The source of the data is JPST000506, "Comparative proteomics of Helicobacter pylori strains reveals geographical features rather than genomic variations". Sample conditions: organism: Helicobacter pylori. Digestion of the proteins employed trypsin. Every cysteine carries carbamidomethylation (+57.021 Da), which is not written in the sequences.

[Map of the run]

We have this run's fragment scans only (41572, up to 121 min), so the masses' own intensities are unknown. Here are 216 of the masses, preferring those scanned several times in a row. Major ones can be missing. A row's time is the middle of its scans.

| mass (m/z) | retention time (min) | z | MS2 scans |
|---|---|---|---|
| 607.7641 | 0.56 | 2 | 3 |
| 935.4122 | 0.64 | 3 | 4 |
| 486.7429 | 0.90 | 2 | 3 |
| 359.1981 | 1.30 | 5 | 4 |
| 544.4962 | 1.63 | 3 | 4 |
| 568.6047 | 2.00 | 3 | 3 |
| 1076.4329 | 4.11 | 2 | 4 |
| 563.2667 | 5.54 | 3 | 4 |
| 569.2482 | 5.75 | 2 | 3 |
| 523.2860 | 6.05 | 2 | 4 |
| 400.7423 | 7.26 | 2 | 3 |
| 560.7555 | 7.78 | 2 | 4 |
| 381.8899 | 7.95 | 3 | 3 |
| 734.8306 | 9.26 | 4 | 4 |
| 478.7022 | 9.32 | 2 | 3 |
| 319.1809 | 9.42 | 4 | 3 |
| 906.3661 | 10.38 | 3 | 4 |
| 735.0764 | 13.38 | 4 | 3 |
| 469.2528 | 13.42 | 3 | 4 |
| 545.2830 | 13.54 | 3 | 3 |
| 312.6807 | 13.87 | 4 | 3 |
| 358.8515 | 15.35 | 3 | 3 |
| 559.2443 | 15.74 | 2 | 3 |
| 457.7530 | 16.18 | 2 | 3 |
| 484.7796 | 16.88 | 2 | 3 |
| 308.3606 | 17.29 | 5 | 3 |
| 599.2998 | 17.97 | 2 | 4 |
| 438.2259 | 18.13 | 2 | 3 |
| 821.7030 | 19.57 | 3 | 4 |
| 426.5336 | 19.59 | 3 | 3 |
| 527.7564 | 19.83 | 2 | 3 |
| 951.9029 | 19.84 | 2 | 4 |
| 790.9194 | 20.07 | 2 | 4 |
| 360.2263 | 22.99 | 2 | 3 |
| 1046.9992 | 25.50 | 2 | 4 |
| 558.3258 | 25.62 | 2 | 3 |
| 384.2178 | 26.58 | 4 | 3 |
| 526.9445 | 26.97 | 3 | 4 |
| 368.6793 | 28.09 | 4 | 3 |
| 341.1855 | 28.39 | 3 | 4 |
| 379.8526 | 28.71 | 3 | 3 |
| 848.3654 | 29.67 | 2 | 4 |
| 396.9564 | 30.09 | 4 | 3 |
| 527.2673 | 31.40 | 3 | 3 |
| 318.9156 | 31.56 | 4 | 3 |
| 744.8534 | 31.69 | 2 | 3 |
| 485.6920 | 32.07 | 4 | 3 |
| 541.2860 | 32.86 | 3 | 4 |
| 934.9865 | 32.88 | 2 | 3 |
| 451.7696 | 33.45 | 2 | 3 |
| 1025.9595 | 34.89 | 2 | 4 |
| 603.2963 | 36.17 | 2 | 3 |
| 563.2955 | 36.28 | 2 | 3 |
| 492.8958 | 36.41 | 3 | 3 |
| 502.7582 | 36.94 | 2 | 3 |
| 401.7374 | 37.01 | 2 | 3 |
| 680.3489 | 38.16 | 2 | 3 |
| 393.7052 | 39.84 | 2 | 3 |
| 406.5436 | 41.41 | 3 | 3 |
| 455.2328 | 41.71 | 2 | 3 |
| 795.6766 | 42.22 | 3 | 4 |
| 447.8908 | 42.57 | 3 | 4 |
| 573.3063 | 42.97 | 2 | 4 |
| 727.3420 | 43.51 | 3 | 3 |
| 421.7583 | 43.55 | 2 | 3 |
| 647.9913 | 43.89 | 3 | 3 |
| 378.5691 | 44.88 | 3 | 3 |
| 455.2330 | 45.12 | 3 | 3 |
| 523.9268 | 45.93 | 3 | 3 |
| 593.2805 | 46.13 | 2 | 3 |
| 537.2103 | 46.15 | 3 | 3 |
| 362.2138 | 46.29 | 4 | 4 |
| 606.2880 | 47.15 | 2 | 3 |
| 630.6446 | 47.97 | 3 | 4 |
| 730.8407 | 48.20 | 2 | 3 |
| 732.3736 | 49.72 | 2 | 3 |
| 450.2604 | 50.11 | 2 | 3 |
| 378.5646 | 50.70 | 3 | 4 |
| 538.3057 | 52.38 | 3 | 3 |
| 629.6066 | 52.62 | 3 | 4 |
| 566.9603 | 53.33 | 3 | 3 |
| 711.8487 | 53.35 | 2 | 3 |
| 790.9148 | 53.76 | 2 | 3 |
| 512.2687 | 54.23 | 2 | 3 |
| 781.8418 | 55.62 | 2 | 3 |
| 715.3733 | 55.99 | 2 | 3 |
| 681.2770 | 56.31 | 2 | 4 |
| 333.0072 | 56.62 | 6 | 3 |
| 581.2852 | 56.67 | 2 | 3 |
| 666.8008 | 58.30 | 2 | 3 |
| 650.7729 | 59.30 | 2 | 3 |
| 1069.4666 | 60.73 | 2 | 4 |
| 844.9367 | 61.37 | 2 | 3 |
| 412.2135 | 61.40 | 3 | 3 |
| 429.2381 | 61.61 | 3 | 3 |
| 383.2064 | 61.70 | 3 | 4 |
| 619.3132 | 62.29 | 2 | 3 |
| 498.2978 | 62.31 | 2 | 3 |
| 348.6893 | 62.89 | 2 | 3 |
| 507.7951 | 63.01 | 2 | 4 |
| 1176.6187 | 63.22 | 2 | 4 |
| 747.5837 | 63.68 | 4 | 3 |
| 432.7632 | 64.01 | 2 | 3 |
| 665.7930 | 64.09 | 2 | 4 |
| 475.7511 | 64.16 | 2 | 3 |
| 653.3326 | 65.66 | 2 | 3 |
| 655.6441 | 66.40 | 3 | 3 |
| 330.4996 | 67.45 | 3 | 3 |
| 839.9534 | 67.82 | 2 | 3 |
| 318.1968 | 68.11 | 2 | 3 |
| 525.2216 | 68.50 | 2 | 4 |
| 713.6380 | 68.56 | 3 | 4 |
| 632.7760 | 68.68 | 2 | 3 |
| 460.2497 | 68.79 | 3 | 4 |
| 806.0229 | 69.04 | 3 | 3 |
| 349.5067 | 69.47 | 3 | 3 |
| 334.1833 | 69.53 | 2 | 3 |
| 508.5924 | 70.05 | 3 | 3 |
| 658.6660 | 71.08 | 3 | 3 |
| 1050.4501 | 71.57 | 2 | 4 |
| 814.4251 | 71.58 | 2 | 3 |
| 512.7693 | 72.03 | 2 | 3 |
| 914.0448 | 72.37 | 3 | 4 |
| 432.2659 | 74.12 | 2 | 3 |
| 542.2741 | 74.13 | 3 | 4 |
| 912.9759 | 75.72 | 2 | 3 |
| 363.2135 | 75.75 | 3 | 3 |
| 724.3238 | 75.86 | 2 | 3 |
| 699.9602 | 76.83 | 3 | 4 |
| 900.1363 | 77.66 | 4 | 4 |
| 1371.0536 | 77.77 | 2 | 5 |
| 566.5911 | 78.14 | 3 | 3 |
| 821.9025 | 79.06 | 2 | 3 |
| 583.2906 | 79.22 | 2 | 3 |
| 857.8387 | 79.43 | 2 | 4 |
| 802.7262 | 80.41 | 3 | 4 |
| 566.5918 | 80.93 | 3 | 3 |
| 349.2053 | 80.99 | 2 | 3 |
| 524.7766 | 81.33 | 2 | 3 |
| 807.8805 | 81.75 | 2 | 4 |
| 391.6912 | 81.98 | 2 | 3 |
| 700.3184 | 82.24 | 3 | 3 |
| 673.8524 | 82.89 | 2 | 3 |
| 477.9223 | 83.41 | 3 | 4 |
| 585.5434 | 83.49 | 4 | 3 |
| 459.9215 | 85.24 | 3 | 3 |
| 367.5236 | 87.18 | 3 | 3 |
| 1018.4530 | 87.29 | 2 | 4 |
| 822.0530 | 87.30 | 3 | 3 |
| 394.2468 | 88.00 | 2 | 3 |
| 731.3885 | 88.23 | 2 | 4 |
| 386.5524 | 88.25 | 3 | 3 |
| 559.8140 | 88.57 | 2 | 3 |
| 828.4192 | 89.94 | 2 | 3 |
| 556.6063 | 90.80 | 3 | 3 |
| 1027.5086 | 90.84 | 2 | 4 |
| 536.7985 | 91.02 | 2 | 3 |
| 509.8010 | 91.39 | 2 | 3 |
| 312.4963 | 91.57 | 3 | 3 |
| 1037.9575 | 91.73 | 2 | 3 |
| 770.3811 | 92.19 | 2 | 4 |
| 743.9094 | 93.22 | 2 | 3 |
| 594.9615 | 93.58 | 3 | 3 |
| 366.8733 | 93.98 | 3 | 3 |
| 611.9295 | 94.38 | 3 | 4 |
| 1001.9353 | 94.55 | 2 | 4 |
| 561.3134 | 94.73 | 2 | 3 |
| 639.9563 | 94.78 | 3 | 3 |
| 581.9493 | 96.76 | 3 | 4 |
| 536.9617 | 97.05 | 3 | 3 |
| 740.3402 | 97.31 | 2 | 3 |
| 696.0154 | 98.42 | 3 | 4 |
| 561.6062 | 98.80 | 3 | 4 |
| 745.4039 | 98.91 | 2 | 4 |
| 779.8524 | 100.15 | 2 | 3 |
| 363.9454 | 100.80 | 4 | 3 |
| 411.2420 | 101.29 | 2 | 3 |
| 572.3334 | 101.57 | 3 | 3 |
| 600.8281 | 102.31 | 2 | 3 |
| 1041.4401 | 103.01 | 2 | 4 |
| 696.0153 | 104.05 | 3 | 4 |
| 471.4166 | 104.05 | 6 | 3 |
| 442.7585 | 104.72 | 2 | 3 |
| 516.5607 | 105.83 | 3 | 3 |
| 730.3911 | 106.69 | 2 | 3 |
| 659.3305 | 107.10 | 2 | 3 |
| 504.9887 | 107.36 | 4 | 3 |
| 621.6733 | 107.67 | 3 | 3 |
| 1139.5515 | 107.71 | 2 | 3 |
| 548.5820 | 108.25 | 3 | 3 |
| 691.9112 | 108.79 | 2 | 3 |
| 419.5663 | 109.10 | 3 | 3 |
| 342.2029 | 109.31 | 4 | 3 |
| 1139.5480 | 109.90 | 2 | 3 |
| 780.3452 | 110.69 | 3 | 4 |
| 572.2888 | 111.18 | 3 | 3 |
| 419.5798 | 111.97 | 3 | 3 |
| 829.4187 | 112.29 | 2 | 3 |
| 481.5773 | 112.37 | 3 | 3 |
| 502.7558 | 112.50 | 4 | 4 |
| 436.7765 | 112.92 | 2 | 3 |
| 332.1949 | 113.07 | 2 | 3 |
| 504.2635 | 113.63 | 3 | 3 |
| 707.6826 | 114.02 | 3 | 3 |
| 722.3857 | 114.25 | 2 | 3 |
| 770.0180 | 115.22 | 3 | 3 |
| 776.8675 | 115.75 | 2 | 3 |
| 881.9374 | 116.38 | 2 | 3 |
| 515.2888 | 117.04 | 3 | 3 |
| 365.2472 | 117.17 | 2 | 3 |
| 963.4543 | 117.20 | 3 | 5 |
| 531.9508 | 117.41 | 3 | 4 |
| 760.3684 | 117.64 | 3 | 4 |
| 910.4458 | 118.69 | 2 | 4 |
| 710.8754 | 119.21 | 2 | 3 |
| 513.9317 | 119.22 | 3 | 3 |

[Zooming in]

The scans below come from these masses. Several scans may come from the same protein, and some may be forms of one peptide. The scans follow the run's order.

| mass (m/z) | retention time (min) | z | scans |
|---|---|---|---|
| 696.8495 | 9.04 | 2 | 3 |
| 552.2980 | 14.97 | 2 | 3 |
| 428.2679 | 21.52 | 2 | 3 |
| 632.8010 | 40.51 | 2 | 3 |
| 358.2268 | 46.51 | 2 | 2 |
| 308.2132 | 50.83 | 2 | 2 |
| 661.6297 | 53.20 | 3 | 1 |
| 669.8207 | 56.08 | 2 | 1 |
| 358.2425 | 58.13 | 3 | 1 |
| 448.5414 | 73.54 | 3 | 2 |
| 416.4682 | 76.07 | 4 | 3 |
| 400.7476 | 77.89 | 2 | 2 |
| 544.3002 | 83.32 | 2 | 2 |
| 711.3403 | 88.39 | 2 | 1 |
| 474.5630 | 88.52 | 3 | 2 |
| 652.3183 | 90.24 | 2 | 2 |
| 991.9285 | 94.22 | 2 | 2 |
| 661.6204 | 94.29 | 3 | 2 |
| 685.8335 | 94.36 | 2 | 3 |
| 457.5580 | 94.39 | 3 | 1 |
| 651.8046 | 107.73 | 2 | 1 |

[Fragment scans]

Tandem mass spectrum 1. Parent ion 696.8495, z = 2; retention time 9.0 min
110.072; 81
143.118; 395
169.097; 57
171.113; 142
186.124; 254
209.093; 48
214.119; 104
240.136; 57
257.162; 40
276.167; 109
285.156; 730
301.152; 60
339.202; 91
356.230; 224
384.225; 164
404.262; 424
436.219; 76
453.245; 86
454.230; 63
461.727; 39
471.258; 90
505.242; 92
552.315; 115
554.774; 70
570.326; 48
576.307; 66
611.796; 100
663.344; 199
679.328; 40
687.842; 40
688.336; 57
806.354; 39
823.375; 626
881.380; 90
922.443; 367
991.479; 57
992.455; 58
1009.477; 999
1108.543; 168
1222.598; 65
Peak annotations: 404.262 y3, 576.307 y5, 663.344 y6, 823.375 y7, 922.443 y8, 461.727 y8²⁺, 1009.477 y9, 505.242 y9²⁺, 1108.543 y10, 554.774 y10²⁺, 1222.598 y11, 611.796 y11²⁺, 171.113 b2, 285.156 b3, 384.225 b4, 471.258 b5, 570.326 b6, 806.354 y7-NH3, 992.455 y9-NH3, 453.245 b5-H2O, 454.230 b5-NH3, 552.315 b6-H2O, 143.118 a2, 257.162 a3, 356.230 a4, 687.842 prec-H2O²⁺, 688.336 prec-NH3²⁺, 186.124 internal-NV-CO, 214.119 internal-NV, 301.152 internal-NVS
Top candidate: GLNVSVCSGDTRK
Probability: 99%
Protein: DUF1104 domain-containing protein (HG562_03345, A0A377RZQ2)

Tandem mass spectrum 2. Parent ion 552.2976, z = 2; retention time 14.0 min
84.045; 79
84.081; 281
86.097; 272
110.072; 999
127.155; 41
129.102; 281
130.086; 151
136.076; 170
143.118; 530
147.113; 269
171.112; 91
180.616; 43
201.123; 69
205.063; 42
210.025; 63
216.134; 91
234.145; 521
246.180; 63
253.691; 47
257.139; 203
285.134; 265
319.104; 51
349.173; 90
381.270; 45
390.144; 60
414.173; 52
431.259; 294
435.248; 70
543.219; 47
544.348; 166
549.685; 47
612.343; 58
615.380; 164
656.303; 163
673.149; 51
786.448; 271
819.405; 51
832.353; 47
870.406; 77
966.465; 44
Peak annotations: 147.113 y1, 246.180 y2, 431.259 y4, 544.348 y5, 615.380 y6, 786.448 y8, 171.112 b2, 129.102 y1-H2O, 130.086 y1-NH3, 543.219 b6-NH3, 656.303 b7-NH3, 143.118 a2, 319.104 internal-M(ox)GN, 390.144 internal-M(ox)GNA, 84.045 imm Q-NH3, 84.081 imm K-NH3, 86.097 imm L/I
Top candidate: GIM(ox)GNAIGQVK
Probability: 99%
Protein: a variant or close relative of DUF2130 domain-containing protein (C2842_05900, A0AAC8N128)

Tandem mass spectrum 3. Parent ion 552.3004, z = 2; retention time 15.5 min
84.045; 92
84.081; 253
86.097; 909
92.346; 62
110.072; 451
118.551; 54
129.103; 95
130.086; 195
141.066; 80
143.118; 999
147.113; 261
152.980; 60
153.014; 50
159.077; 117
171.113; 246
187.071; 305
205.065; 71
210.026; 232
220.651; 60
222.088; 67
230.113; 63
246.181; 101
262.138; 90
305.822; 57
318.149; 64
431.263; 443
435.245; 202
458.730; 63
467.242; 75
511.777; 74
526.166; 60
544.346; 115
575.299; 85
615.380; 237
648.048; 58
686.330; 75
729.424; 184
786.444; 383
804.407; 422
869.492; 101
The same precursor as scan 2. Shared peaks include scan 2's b2, y1, y2, y4, y5, y6 and y8.
Peak annotations: 147.113 y1, 246.181 y2, 431.263 y4, 544.346 y5, 615.380 y6, 729.424 y7, 786.444 y8, 467.242 y9²⁺, 171.113 b2, 318.149 b3, 129.103 y1-H2O, 130.086 y1-NH3, 435.245 y9-CH4SO²⁺, 458.730 y9-NH3²⁺, 143.118 a2, 205.065 internal-M(ox)G, 84.045 imm Q-NH3, 84.081 imm K-NH3, 86.097 imm L/I
Top candidate: GIM(ox)GNAIGQVK
Probability: 99%
Protein: a variant or close relative of DUF2130 domain-containing protein (C2842_05900, A0AAC8N128)

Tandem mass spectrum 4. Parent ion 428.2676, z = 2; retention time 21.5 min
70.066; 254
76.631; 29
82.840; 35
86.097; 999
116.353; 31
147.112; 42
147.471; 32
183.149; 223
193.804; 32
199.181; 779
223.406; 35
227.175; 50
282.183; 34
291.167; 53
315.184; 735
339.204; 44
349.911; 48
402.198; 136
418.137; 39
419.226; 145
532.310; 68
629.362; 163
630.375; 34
Peak annotations: 147.112 y1, 291.167 y3, 419.226 y4, 532.310 y5, 629.362 y6, 315.184 y6²⁺, 227.175 b2, 402.198 y4-NH3, 199.181 a2, 339.204 internal-PLQ, 70.066 imm P, 86.097 imm L/I
Top candidate: LIPLQSGK
Probability: 99%
Protein: Putative outer membrane protein CagF (cagF, Q8G8Z2)

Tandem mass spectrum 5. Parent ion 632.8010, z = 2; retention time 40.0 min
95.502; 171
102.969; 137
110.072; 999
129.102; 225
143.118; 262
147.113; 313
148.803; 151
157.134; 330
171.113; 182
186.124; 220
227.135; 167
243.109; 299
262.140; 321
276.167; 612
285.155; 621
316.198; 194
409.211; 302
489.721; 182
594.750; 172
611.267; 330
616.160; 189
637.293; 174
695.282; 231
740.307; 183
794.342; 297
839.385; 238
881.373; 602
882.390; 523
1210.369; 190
Relative to scan 1, the neutral mass is about 128.10 Da lighter. Recurring here: that scan's b2 and b3. Moved by the same mass: that scan's y3 to 276.167 (y2 here), y7 to 695.282 (y6 here), y8 to 794.342 (y7 here), y9 to 881.373 (y8 here).
Peak annotations: 276.167 y2, 695.282 y6, 794.342 y7, 881.373 y8, 171.113 b2, 285.155 b3, 143.118 a2
Top candidate: GLNVSVCSGDTR
Probability: 99%
Protein: DUF1104 domain-containing protein (HG562_03345, A0A377RZQ2)

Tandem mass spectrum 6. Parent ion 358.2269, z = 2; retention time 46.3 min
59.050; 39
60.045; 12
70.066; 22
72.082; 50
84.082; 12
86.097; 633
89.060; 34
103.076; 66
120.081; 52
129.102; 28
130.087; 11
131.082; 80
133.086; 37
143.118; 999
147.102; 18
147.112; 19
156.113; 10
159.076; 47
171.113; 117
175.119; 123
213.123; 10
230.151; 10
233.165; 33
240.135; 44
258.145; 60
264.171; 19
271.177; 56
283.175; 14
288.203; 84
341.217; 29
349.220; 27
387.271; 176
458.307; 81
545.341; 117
Peak annotations: 175.119 y1, 288.203 y2, 387.271 y3, 458.307 y4, 545.341 y5, 171.113 b2, 258.145 b3, 271.177 y2-NH3, 264.171 y5-H2O²⁺, 240.135 b3-H2O, 143.118 a2, 230.151 a3, 349.220 prec-H2O²⁺, 131.082 internal-SA-CO, 159.076 internal-SA, 60.045 imm S, 72.082 imm V, 86.097 imm L/I
Top candidate: GLSAVLR
Probability: 98%
Protein: DUF2130 domain-containing protein (C2842_05900, A0AAC8N128)

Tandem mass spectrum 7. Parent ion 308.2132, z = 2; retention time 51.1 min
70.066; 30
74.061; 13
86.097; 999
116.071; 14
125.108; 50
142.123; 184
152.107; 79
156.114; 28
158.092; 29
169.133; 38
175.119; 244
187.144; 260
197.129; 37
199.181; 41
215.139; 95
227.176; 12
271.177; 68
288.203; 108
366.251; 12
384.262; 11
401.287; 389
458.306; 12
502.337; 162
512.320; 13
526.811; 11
Peak annotations: nothing assigned
Top candidate: no peptide assigned

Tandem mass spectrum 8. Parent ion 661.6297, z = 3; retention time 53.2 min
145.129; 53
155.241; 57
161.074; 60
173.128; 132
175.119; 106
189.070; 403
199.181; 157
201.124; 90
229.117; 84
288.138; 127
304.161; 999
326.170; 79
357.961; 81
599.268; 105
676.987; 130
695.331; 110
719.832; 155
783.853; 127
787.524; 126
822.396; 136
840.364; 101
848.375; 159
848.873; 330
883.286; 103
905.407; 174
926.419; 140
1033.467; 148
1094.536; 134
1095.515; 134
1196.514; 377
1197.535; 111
Peak annotations: 175.119 y1, 304.161 y2, 905.407 y7, 1033.467 y8, 1196.514 y9, 783.853 y13²⁺, 848.375 y14²⁺, 926.419 y16²⁺, 189.070 b2, 288.138 b3, 840.364 b15²⁺, 161.074 a2, 201.124 internal-VE-CO, 229.117 internal-VE
Top candidate: MGVEEGAIYQNKEDDER
Probability: 65%
Other possibilities: MGVEEGALYQNKEDDER (35%)
Protein: Outer membrane beta-barrel protein (C2842_05435, A0AAC8N2C7)

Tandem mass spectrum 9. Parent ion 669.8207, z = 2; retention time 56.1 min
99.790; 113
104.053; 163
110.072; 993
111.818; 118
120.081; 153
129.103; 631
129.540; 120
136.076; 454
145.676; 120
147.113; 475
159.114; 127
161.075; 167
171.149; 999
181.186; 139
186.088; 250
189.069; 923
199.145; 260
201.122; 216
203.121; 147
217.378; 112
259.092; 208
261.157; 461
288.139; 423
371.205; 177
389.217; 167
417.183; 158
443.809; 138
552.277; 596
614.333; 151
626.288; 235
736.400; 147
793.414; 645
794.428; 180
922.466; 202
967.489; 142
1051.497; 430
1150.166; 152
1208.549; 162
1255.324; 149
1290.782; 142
Peak annotations: 147.113 y1, 261.157 y2, 389.217 y3, 552.277 y4, 736.400 y6, 793.414 y7, 922.466 y8, 1051.497 y9, 189.069 b2, 288.139 b3, 417.183 b4, 129.103 y1-H2O, 371.205 y3-H2O, 161.075 a2, 259.092 internal-EE, 104.053 imm M, 136.076 imm Y
Top candidate: MGVEEGAIYQNK
Probability: 65%
Other possibilities: MGVEEGALYQNK (35%)
Protein: Outer membrane beta-barrel protein (C2842_05435, A0AAC8N2C7)

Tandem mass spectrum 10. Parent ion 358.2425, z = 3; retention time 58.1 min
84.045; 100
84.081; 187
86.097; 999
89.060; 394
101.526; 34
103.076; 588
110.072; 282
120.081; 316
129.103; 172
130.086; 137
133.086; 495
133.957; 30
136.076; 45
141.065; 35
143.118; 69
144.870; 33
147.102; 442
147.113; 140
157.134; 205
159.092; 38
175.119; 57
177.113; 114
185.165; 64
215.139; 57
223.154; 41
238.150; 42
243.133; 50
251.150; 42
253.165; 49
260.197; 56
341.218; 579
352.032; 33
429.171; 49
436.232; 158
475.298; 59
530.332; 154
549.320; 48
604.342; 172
Peak annotations: 147.113 y1, 260.197 y2, 475.298 b4, 129.103 y1-H2O, 130.086 y1-NH3, 84.081 imm K-NH3, 86.097 imm L/I, 120.081 imm F
Top candidate: LLTFKPLLK
Probability: 35%
Other possibilities: other (65%)
Protein: Restriction endonuclease subunit S (EGV97_09220, A0A7Z6UXT6), if the peptide is right

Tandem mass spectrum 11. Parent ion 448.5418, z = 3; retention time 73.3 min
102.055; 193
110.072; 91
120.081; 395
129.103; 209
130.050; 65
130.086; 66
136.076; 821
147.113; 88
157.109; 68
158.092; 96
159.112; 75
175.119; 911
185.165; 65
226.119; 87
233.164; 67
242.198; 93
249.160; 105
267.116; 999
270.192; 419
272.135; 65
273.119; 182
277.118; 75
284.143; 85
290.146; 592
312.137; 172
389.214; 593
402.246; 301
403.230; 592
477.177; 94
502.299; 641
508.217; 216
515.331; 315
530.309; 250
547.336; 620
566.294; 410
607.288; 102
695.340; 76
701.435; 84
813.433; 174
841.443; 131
Peak annotations: 175.119 y1, 290.146 y2, 403.230 y3, 566.294 y4, 695.340 y5, 157.109 y1-H2O, 158.092 y1-NH3, 272.135 y2-H2O, 273.119 y2-NH3, 226.119 b2-H2O, 102.055 imm E, 120.081 imm F, 136.076 imm Y
Top candidate: DKFEEEYIDR
Probability: 98%
Protein: Outer membrane beta-barrel protein (C2842_05435, A0AAC8N2C7) (or a close relative)

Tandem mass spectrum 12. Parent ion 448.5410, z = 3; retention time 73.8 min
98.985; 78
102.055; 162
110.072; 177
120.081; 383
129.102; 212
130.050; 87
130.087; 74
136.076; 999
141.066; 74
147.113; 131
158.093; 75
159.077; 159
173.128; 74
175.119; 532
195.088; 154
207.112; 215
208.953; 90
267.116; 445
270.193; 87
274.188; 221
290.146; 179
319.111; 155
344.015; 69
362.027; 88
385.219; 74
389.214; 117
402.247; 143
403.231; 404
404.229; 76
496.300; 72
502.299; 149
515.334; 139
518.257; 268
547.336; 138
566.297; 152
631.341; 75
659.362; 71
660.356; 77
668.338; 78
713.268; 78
The same precursor as scan 11. Shared peaks include that scan's y1, y2, y3 and y4.
Peak annotations: 175.119 y1, 290.146 y2, 403.231 y3, 566.297 y4, 158.093 y1-NH3, 385.219 y3-H2O, 102.055 imm E, 120.081 imm F, 136.076 imm Y
Top candidate: DKFEEEYIDR
Probability: 90%
Protein: Outer membrane beta-barrel protein (C2842_05435, A0AAC8N2C7) (or a close relative)

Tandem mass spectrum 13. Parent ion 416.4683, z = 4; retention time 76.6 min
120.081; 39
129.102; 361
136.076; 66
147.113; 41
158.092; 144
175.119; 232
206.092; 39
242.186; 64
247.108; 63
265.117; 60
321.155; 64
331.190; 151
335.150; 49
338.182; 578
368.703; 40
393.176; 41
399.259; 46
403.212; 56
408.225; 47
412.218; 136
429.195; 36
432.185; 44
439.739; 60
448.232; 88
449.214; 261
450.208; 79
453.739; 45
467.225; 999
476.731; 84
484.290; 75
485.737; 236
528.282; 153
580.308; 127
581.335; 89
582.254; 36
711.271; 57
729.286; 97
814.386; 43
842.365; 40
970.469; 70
Peak annotations: 175.119 y1, 338.182 y2, 467.225 y3, 580.308 y4, 242.186 b2, 368.703 b6²⁺, 412.218 b7²⁺, 970.469 b8, 485.737 b8²⁺, 158.092 y1-NH3, 321.155 y2-NH3, 449.214 y3-H2O, 581.335 b5-H2O, 403.212 b7-H2O²⁺, 476.731 b8-H2O²⁺, 136.076 imm Y
Top candidate: LKDEIHSM(ox)IIEYR
Probability: 98%
Protein: DUF465 domain-containing protein (AA973_05620, A0A024C2Q9)

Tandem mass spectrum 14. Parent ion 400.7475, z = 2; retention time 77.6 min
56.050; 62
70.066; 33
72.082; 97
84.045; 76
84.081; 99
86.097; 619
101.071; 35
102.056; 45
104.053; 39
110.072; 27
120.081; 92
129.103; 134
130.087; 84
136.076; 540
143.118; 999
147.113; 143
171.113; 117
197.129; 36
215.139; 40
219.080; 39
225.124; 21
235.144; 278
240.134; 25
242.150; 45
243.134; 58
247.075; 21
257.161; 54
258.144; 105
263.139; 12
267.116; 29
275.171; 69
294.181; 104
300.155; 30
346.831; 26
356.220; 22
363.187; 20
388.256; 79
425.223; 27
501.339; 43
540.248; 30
Peak annotations: 147.113 y1, 275.171 y2, 388.256 y3, 501.339 y4, 171.113 b2, 300.155 b3, 129.103 y1-H2O, 130.087 y1-NH3, 257.161 y2-H2O, 258.144 y2-NH3, 143.118 a2, 215.139 internal-LE-CO, 225.124 internal-LE-H2O, 242.150 internal-LQ, 243.134 internal-LE, 356.220 internal-LEL, 84.045 imm E-H2O, 84.081 imm K-NH3, 86.097 imm L/I, 101.071 imm Q, 102.056 imm E
Top candidate: GLELLQK
Probability: 80%
Other possibilities: other (20%)
Protein: DUF2130 domain-containing protein (C2842_05900, A0AAC8N128), if the peptide is right

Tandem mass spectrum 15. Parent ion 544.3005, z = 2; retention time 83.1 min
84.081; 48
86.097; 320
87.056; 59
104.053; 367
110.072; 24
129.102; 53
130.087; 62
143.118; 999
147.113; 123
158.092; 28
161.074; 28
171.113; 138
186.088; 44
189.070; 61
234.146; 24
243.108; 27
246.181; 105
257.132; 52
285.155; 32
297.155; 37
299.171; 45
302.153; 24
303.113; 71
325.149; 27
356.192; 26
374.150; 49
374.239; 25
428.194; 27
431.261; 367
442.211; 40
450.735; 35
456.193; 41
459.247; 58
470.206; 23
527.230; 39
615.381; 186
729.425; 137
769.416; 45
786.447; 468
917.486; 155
Against scan 2, the neutral mass is about 15.99 Da lighter. Shared peaks include scan 2's b2, y1, y2, y4, y6 and y8.
Peak annotations: 147.113 y1, 246.181 y2, 374.239 y3, 431.261 y4, 615.381 y6, 729.425 y7, 786.447 y8, 917.486 y9, 459.247 y9²⁺, 171.113 b2, 302.153 b3, 129.102 y1-H2O, 130.087 y1-NH3, 769.416 y8-NH3, 450.735 y9-NH3²⁺, 456.193 b5-NH3, 527.230 b6-NH3, 143.118 a2, 158.092 internal-NA-CO, 161.074 internal-MG-CO, 186.088 internal-NA, 189.070 internal-MG, 243.108 internal-GNA, 285.155 internal-GQV, 299.171 internal-NAI, 303.113 internal-MGN, 356.192 internal-GNAI, 374.150 internal-MGNA, 84.081 imm K-NH3, 86.097 imm L/I, 87.056 imm N, 104.053 imm M
Top candidate: GIMGNAIGQVK
Probability: 99%
Protein: a variant or close relative of DUF2130 domain-containing protein (C2842_05900, A0AAC8N128)

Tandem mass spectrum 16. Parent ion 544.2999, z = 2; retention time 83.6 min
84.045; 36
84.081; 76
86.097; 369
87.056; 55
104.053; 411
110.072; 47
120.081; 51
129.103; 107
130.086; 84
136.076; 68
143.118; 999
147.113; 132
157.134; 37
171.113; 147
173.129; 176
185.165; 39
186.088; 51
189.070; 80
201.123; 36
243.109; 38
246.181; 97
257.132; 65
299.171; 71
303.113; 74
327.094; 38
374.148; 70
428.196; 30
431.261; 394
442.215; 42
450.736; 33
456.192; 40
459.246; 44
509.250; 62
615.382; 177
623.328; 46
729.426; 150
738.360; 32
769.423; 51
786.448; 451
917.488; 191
The same precursor as scan 15. The peaks in common include scan 15's y1, y2, y4, y6, y7, y8, y9 and y9²⁺.
Peak annotations: 147.113 y1, 246.181 y2, 431.261 y4, 615.382 y6, 729.426 y7, 786.448 y8, 917.488 y9, 459.246 y9²⁺, 171.113 b2, 129.103 y1-H2O, 130.086 y1-NH3, 769.423 y8-NH3, 450.736 y9-NH3²⁺, 456.192 b5-NH3, 143.118 a2, 186.088 internal-NA, 189.070 internal-MG, 243.109 internal-GNA, 299.171 internal-NAI, 303.113 internal-MGN, 374.148 internal-MGNA, 84.045 imm Q-NH3, 84.081 imm K-NH3, 86.097 imm L/I, 87.056 imm N, 104.053 imm M
Top candidate: GIMGNAIGQVK
Probability: 99%
Protein: a variant or close relative of DUF2130 domain-containing protein (C2842_05900, A0AAC8N128)

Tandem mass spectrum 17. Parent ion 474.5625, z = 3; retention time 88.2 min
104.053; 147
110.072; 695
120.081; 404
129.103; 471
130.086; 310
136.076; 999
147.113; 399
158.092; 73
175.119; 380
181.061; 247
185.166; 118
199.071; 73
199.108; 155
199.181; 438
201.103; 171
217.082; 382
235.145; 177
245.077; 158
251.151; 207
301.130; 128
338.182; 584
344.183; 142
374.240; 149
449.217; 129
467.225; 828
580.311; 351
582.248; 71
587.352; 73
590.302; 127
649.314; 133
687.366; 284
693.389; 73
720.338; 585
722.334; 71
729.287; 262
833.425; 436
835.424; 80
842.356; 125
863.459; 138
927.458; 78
Compared with scan 13, the neutral mass is about 241.18 Da lighter. Shared peaks include scan 13's y1, y2, y3 and y4. Shifted by that mass: scan 13's b8 to 729.287 (b6 here).
Peak annotations: 175.119 y1, 338.182 y2, 467.225 y3, 580.311 y4, 693.389 y5, 927.458 y7, 245.077 b2, 582.248 b5, 729.287 b6, 158.092 y1-NH3, 449.217 y3-H2O, 863.459 y7-CH4SO, 217.082 a2, 251.151 internal-IH, 104.053 imm M, 110.072 imm H, 136.076 imm Y
Top candidate: DEIHSM(ox)IIEYR
Probability: 99%
Protein: DUF465 domain-containing protein (AA973_05620, A0A024C2Q9)

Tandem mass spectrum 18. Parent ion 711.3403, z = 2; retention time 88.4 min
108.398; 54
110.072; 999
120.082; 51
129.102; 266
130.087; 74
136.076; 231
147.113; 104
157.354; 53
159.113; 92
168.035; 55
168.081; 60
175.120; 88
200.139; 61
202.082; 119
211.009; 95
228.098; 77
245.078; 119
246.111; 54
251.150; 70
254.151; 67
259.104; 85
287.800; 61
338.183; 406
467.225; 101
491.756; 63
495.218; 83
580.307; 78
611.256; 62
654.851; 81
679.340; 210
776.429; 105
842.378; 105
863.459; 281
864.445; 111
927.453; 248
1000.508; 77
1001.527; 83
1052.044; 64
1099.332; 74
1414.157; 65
The same neutral mass as scan 17, in a different charge state and at about the same time. Shared peaks include that scan's b2, y1, y2, y3, y4 and y7.
Peak annotations: 175.120 y1, 338.183 y2, 467.225 y3, 580.307 y4, 927.453 y7, 245.078 b2, 495.218 b4, 842.378 b7, 776.429 y6-CH4SO, 863.459 y7-CH4SO, 679.340 prec-CH4SO²⁺, 251.150 internal-IH, 110.072 imm H, 136.076 imm Y
Top candidate: DEIHSM(ox)IIEYR
Probability: 99%
Protein: DUF465 domain-containing protein (AA973_05620, A0A024C2Q9)

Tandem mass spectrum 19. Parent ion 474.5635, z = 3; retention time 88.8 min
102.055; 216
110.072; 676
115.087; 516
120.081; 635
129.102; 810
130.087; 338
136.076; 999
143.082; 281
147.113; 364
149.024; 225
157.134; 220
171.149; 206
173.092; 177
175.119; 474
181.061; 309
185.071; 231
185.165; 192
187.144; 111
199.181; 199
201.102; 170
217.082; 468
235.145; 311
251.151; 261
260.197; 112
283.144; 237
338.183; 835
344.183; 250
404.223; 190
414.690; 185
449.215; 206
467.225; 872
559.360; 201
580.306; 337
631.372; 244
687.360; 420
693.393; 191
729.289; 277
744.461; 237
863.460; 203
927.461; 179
Same neutral mass as scan 18, at another charge and at about the same time. Recurring here: scan 18's y1, y2, y3, y4 and y7.
Peak annotations: 175.119 y1, 338.183 y2, 467.225 y3, 580.306 y4, 693.393 y5, 927.461 y7, 729.289 b6, 449.215 y3-H2O, 863.460 y7-CH4SO, 217.082 a2, 251.151 internal-IH, 102.055 imm E, 110.072 imm H, 136.076 imm Y
Top candidate: DEIHSM(ox)IIEYR
Probability: 99%
Protein: DUF465 domain-containing protein (AA973_05620, A0A024C2Q9)

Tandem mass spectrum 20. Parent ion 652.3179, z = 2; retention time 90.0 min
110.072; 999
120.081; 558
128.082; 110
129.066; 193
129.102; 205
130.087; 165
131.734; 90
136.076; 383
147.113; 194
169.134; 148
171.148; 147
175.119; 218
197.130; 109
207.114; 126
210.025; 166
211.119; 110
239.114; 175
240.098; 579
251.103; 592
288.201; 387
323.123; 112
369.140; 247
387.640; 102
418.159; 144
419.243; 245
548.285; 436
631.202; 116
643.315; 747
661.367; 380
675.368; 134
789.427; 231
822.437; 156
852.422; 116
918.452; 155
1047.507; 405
Peak annotations: 175.119 y1, 288.201 y2, 419.243 y3, 548.285 y4, 661.367 y5, 789.427 y6, 1047.507 y8, 239.114 b2-H2O, 240.098 b2-NH3, 369.140 b3-NH3, 643.315 prec-H2O²⁺
Top candidate: QQEEQLEMLR
Probability: 99%
Protein: DUF2130 domain-containing protein (C2842_05900, A0AAC8N128)

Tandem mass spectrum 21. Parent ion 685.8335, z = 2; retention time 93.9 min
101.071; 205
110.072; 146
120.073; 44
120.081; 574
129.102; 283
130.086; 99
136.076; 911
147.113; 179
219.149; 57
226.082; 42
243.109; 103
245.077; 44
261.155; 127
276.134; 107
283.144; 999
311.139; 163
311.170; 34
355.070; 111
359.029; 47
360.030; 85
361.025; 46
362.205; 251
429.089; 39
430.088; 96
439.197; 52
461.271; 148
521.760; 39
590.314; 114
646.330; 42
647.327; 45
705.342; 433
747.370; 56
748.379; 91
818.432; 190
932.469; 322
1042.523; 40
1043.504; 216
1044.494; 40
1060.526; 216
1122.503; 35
Peak annotations: 147.113 y1, 261.155 y2, 362.205 y3, 461.271 y4, 590.314 y5, 705.342 y6, 818.432 y7, 932.469 y8, 1060.526 y9, 311.139 b2, 439.197 b3, 129.102 y1-H2O, 130.086 y1-NH3, 1042.523 y9-H2O, 1043.504 y9-NH3, 521.760 y9-H2O²⁺, 283.144 a2, 243.109 internal-QN, 245.077 internal-DE, 276.134 internal-FQ, 101.071 imm Q, 120.081 imm F, 136.076 imm Y
Top candidate: YFQNIDEVTNK
Probability: 99%
Protein: Putative outer membrane protein CagF (cagF, Q8G8Z2)

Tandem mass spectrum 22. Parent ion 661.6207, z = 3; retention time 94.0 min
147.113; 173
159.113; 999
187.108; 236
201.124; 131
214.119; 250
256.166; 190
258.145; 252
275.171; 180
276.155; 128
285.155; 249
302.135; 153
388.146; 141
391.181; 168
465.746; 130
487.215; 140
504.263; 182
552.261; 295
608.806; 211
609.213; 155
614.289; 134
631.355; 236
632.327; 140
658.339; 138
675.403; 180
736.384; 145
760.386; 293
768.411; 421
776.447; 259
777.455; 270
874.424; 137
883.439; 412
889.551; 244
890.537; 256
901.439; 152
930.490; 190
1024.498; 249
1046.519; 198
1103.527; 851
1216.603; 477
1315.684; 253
Peak annotations: 147.113 y1, 276.155 y2, 391.181 y3, 504.263 y4, 632.327 y5, 760.386 y6, 874.424 y7, 609.213 b5, 258.145 y2-H2O
Top candidate: TDYDNLEEENQQLDEK
Probability: 99%
Protein: Outer membrane beta-barrel protein (C2842_05435, A0AAC8N2C7)

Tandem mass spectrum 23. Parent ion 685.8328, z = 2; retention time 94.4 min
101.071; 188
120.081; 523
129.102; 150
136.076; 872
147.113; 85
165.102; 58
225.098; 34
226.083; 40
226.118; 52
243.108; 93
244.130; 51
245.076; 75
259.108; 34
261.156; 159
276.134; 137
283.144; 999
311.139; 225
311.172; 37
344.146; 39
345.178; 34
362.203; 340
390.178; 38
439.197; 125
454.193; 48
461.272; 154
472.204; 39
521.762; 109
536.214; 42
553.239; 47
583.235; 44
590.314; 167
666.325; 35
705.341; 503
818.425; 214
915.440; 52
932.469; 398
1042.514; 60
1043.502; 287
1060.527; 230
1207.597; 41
The same precursor as scan 21. The peaks in common include scan 21's y2, y3, y4, y5, y6, y7, y8 and y9.
Peak annotations: 147.113 y1, 261.156 y2, 362.203 y3, 461.272 y4, 590.314 y5, 705.341 y6, 818.425 y7, 932.469 y8, 1060.527 y9, 1207.597 y10, 311.139 b2, 439.197 b3, 553.239 b4, 666.325 b5, 129.102 y1-H2O, 244.130 y2-NH3, 345.178 y3-NH3, 915.440 y8-NH3, 1042.514 y9-H2O, 1043.502 y9-NH3, 521.762 y9-H2O²⁺, 536.214 b4-NH3, 283.144 a2, 243.108 internal-QN, 245.076 internal-DE, 276.134 internal-FQ, 344.146 internal-DEV, 390.178 internal-FQN, 472.204 internal-NIDE, 101.071 imm Q, 120.081 imm F, 136.076 imm Y
Top candidate: YFQNIDEVTNK
Probability: 99%
Protein: Putative outer membrane protein CagF (cagF, Q8G8Z2)

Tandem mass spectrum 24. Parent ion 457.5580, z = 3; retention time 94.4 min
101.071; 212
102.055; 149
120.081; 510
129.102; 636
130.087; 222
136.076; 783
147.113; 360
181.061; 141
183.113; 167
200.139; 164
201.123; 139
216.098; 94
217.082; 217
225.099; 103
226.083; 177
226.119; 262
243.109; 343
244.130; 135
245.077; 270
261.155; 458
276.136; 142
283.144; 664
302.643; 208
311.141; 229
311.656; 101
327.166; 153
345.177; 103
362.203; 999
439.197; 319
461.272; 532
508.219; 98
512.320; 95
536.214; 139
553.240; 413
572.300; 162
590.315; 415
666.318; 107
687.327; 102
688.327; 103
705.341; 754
The same neutral mass as scan 21, in a different charge state. Shared peaks include scan 21's b2, b3, y1, y2, y3, y4, y5 and y6.
Peak annotations: 147.113 y1, 261.155 y2, 362.203 y3, 461.272 y4, 590.315 y5, 705.341 y6, 311.141 b2, 439.197 b3, 553.240 b4, 666.318 b5, 129.102 y1-H2O, 130.087 y1-NH3, 244.130 y2-NH3, 345.177 y3-NH3, 572.300 y5-H2O, 687.327 y6-H2O, 536.214 b4-NH3, 283.144 a2, 183.113 internal-VT-H2O, 201.123 internal-VT, 216.098 internal-TN, 217.082 internal-DE-CO, 243.109 internal-QN, 245.077 internal-DE, 276.136 internal-FQ, 101.071 imm Q, 102.055 imm E, 120.081 imm F, 136.076 imm Y
Top candidate: YFQNIDEVTNK
Probability: 99%
Protein: Putative outer membrane protein CagF (cagF, Q8G8Z2)

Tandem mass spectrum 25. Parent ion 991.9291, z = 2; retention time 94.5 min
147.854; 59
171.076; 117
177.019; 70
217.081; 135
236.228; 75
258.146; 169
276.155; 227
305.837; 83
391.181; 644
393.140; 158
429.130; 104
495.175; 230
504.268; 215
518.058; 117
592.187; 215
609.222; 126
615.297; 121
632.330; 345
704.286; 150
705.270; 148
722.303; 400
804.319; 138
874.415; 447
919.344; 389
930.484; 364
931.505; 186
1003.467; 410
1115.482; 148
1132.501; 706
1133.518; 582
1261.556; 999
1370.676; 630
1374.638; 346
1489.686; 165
Same neutral mass as scan 22, at another charge and at about the same time. Shared peaks include scan 22's b5, y2, y3, y4, y5 and y7.
Peak annotations: 276.155 y2, 391.181 y3, 504.268 y4, 632.330 y5, 874.415 y7, 1003.467 y8, 1132.501 y9, 1261.556 y10, 1374.638 y11, 217.081 b2, 495.175 b4, 609.222 b5, 722.303 b6, 258.146 y2-H2O, 615.297 y5-NH3, 1115.482 y9-NH3, 592.187 b5-NH3, 704.286 b6-H2O, 705.270 b6-NH3, 393.140 internal-YDN
Top candidate: TDYDNLEEENQQLDEK
Probability: 99%
Protein: Outer membrane beta-barrel protein (C2842_05435, A0AAC8N2C7)

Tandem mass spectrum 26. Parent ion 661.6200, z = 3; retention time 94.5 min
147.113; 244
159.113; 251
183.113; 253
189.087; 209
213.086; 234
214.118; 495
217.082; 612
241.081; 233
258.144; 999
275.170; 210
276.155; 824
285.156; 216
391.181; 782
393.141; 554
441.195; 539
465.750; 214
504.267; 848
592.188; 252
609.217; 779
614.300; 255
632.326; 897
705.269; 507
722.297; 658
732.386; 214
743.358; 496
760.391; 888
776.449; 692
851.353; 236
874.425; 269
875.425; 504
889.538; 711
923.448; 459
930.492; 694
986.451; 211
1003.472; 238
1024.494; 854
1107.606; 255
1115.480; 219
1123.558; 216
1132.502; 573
Same precursor as scan 22. Shared peaks include that scan's b5, y1, y2, y3, y4, y5, y6 and y7.
Peak annotations: 147.113 y1, 276.155 y2, 391.181 y3, 504.267 y4, 632.326 y5, 760.391 y6, 874.425 y7, 1003.472 y8, 1132.502 y9, 217.082 b2, 609.217 b5, 722.297 b6, 851.353 b7, 258.144 y2-H2O, 743.358 y6-NH3, 986.451 y8-NH3, 1115.480 y9-NH3, 592.188 b5-NH3, 705.269 b6-NH3, 189.087 a2, 393.141 internal-YDN
Top candidate: TDYDNLEEENQQLDEK
Probability: 99%
Protein: Outer membrane beta-barrel protein (C2842_05435, A0AAC8N2C7)

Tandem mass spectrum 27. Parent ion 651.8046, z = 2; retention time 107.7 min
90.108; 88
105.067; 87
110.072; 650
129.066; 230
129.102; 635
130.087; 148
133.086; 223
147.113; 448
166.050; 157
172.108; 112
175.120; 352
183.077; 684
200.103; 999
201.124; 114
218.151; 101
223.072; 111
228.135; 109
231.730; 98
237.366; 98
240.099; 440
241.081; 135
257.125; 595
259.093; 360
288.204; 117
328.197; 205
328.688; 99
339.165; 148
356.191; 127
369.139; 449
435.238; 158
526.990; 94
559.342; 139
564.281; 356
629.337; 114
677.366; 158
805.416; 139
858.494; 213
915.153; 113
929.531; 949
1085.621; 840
Peak annotations: 175.120 y1, 288.204 y2, 435.238 y3, 564.281 y4, 677.366 y5, 805.416 y6, 240.099 b2, 369.139 b3, 223.072 b2-NH3
Top candidate: (pyro)-QQEEQLEM(ox)LR
Probability: 99%
Protein: DUF2130 domain-containing protein (C2842_05900, A0AAC8N128)

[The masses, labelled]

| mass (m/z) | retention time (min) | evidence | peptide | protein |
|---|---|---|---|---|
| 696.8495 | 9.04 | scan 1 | GLNVSVCSGDTRK | DUF1104 domain-containing protein (A0A377RZQ2) |
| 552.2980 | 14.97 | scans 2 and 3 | GIM(ox)GNAIGQVK | a variant or close relative of DUF2130 domain-containing protein (A0AAC8N128) |
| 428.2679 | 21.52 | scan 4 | LIPLQSGK | cagF |
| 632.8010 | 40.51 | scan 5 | GLNVSVCSGDTR | DUF1104 domain-containing protein (A0A377RZQ2) |
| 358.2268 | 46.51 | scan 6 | GLSAVLR | DUF2130 domain-containing protein (A0AAC8N128) |
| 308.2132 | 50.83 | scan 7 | not assigned | - |
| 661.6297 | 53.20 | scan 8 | MGVEEGAIYQNKEDDER (I or L uncertain) | Outer membrane beta-barrel protein (A0AAC8N2C7) |
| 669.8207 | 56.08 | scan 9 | MGVEEGAIYQNK (I or L uncertain) | Outer membrane beta-barrel protein (A0AAC8N2C7) |
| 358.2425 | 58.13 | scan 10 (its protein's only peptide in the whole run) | LLTFKPLLK (only a guess) | Restriction endonuclease subunit S (A0A7Z6UXT6), if the peptide is right (rests on one peptide) |
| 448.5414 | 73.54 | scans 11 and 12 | DKFEEEYIDR | Outer membrane beta-barrel protein (A0AAC8N2C7) (or a close relative) |
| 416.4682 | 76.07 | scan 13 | LKDEIHSM(ox)IIEYR | DUF465 domain-containing protein (A0A024C2Q9) |
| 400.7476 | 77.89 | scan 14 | GLELLQK (uncertain) | DUF2130 domain-containing protein (A0AAC8N128), if the peptide is right |
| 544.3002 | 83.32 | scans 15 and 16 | GIMGNAIGQVK | a variant or close relative of DUF2130 domain-containing protein (A0AAC8N128) |
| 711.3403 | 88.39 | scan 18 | DEIHSM(ox)IIEYR | DUF465 domain-containing protein (A0A024C2Q9) |
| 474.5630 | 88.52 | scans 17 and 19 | DEIHSM(ox)IIEYR | DUF465 domain-containing protein (A0A024C2Q9) |
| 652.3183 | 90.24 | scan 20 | QQEEQLEMLR | DUF2130 domain-containing protein (A0AAC8N128) |
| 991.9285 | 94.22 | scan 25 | TDYDNLEEENQQLDEK | Outer membrane beta-barrel protein (A0AAC8N2C7) |
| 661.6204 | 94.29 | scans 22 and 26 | TDYDNLEEENQQLDEK | Outer membrane beta-barrel protein (A0AAC8N2C7) |
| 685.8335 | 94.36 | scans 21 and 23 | YFQNIDEVTNK | cagF |
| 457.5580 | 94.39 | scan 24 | YFQNIDEVTNK | cagF |
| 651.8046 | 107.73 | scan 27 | (pyro)-QQEEQLEM(ox)LR | DUF2130 domain-containing protein (A0AAC8N128) |

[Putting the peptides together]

- Scans 1 and 5: 2 peptides of DUF1104 domain-containing protein (HG562_03345, A0A377RZQ2). These scans cover residues 112-124 of its 140 residues.
- Scans 2, 3, 6, 15, 16, 20 and 27: 3 peptides of DUF2130 domain-containing protein (C2842_05900, A0AAC8N128) or of its close relatives. Scan 14 may belong here too.
- Scans 4, 21, 23 and 24: 2 peptides of Putative outer membrane protein CagF (cagF, Q8G8Z2). These scans cover residues 129-136 and 246-256 of its 268 residues.
- Scans 8, 9, 11, 12, 22, 25 and 26: 4 peptides of Outer membrane beta-barrel protein (C2842_05435, A0AAC8N2C7). These scans cover residues 20-35, 56-65 and 275-291 of its 314 residues. 1 of the peptides could also come from a close relative.
- Scans 13, 17, 18 and 19: 2 peptides of DUF465 domain-containing protein (AA973_05620, A0A024C2Q9). These scans cover residues 56-68 of its 76 residues.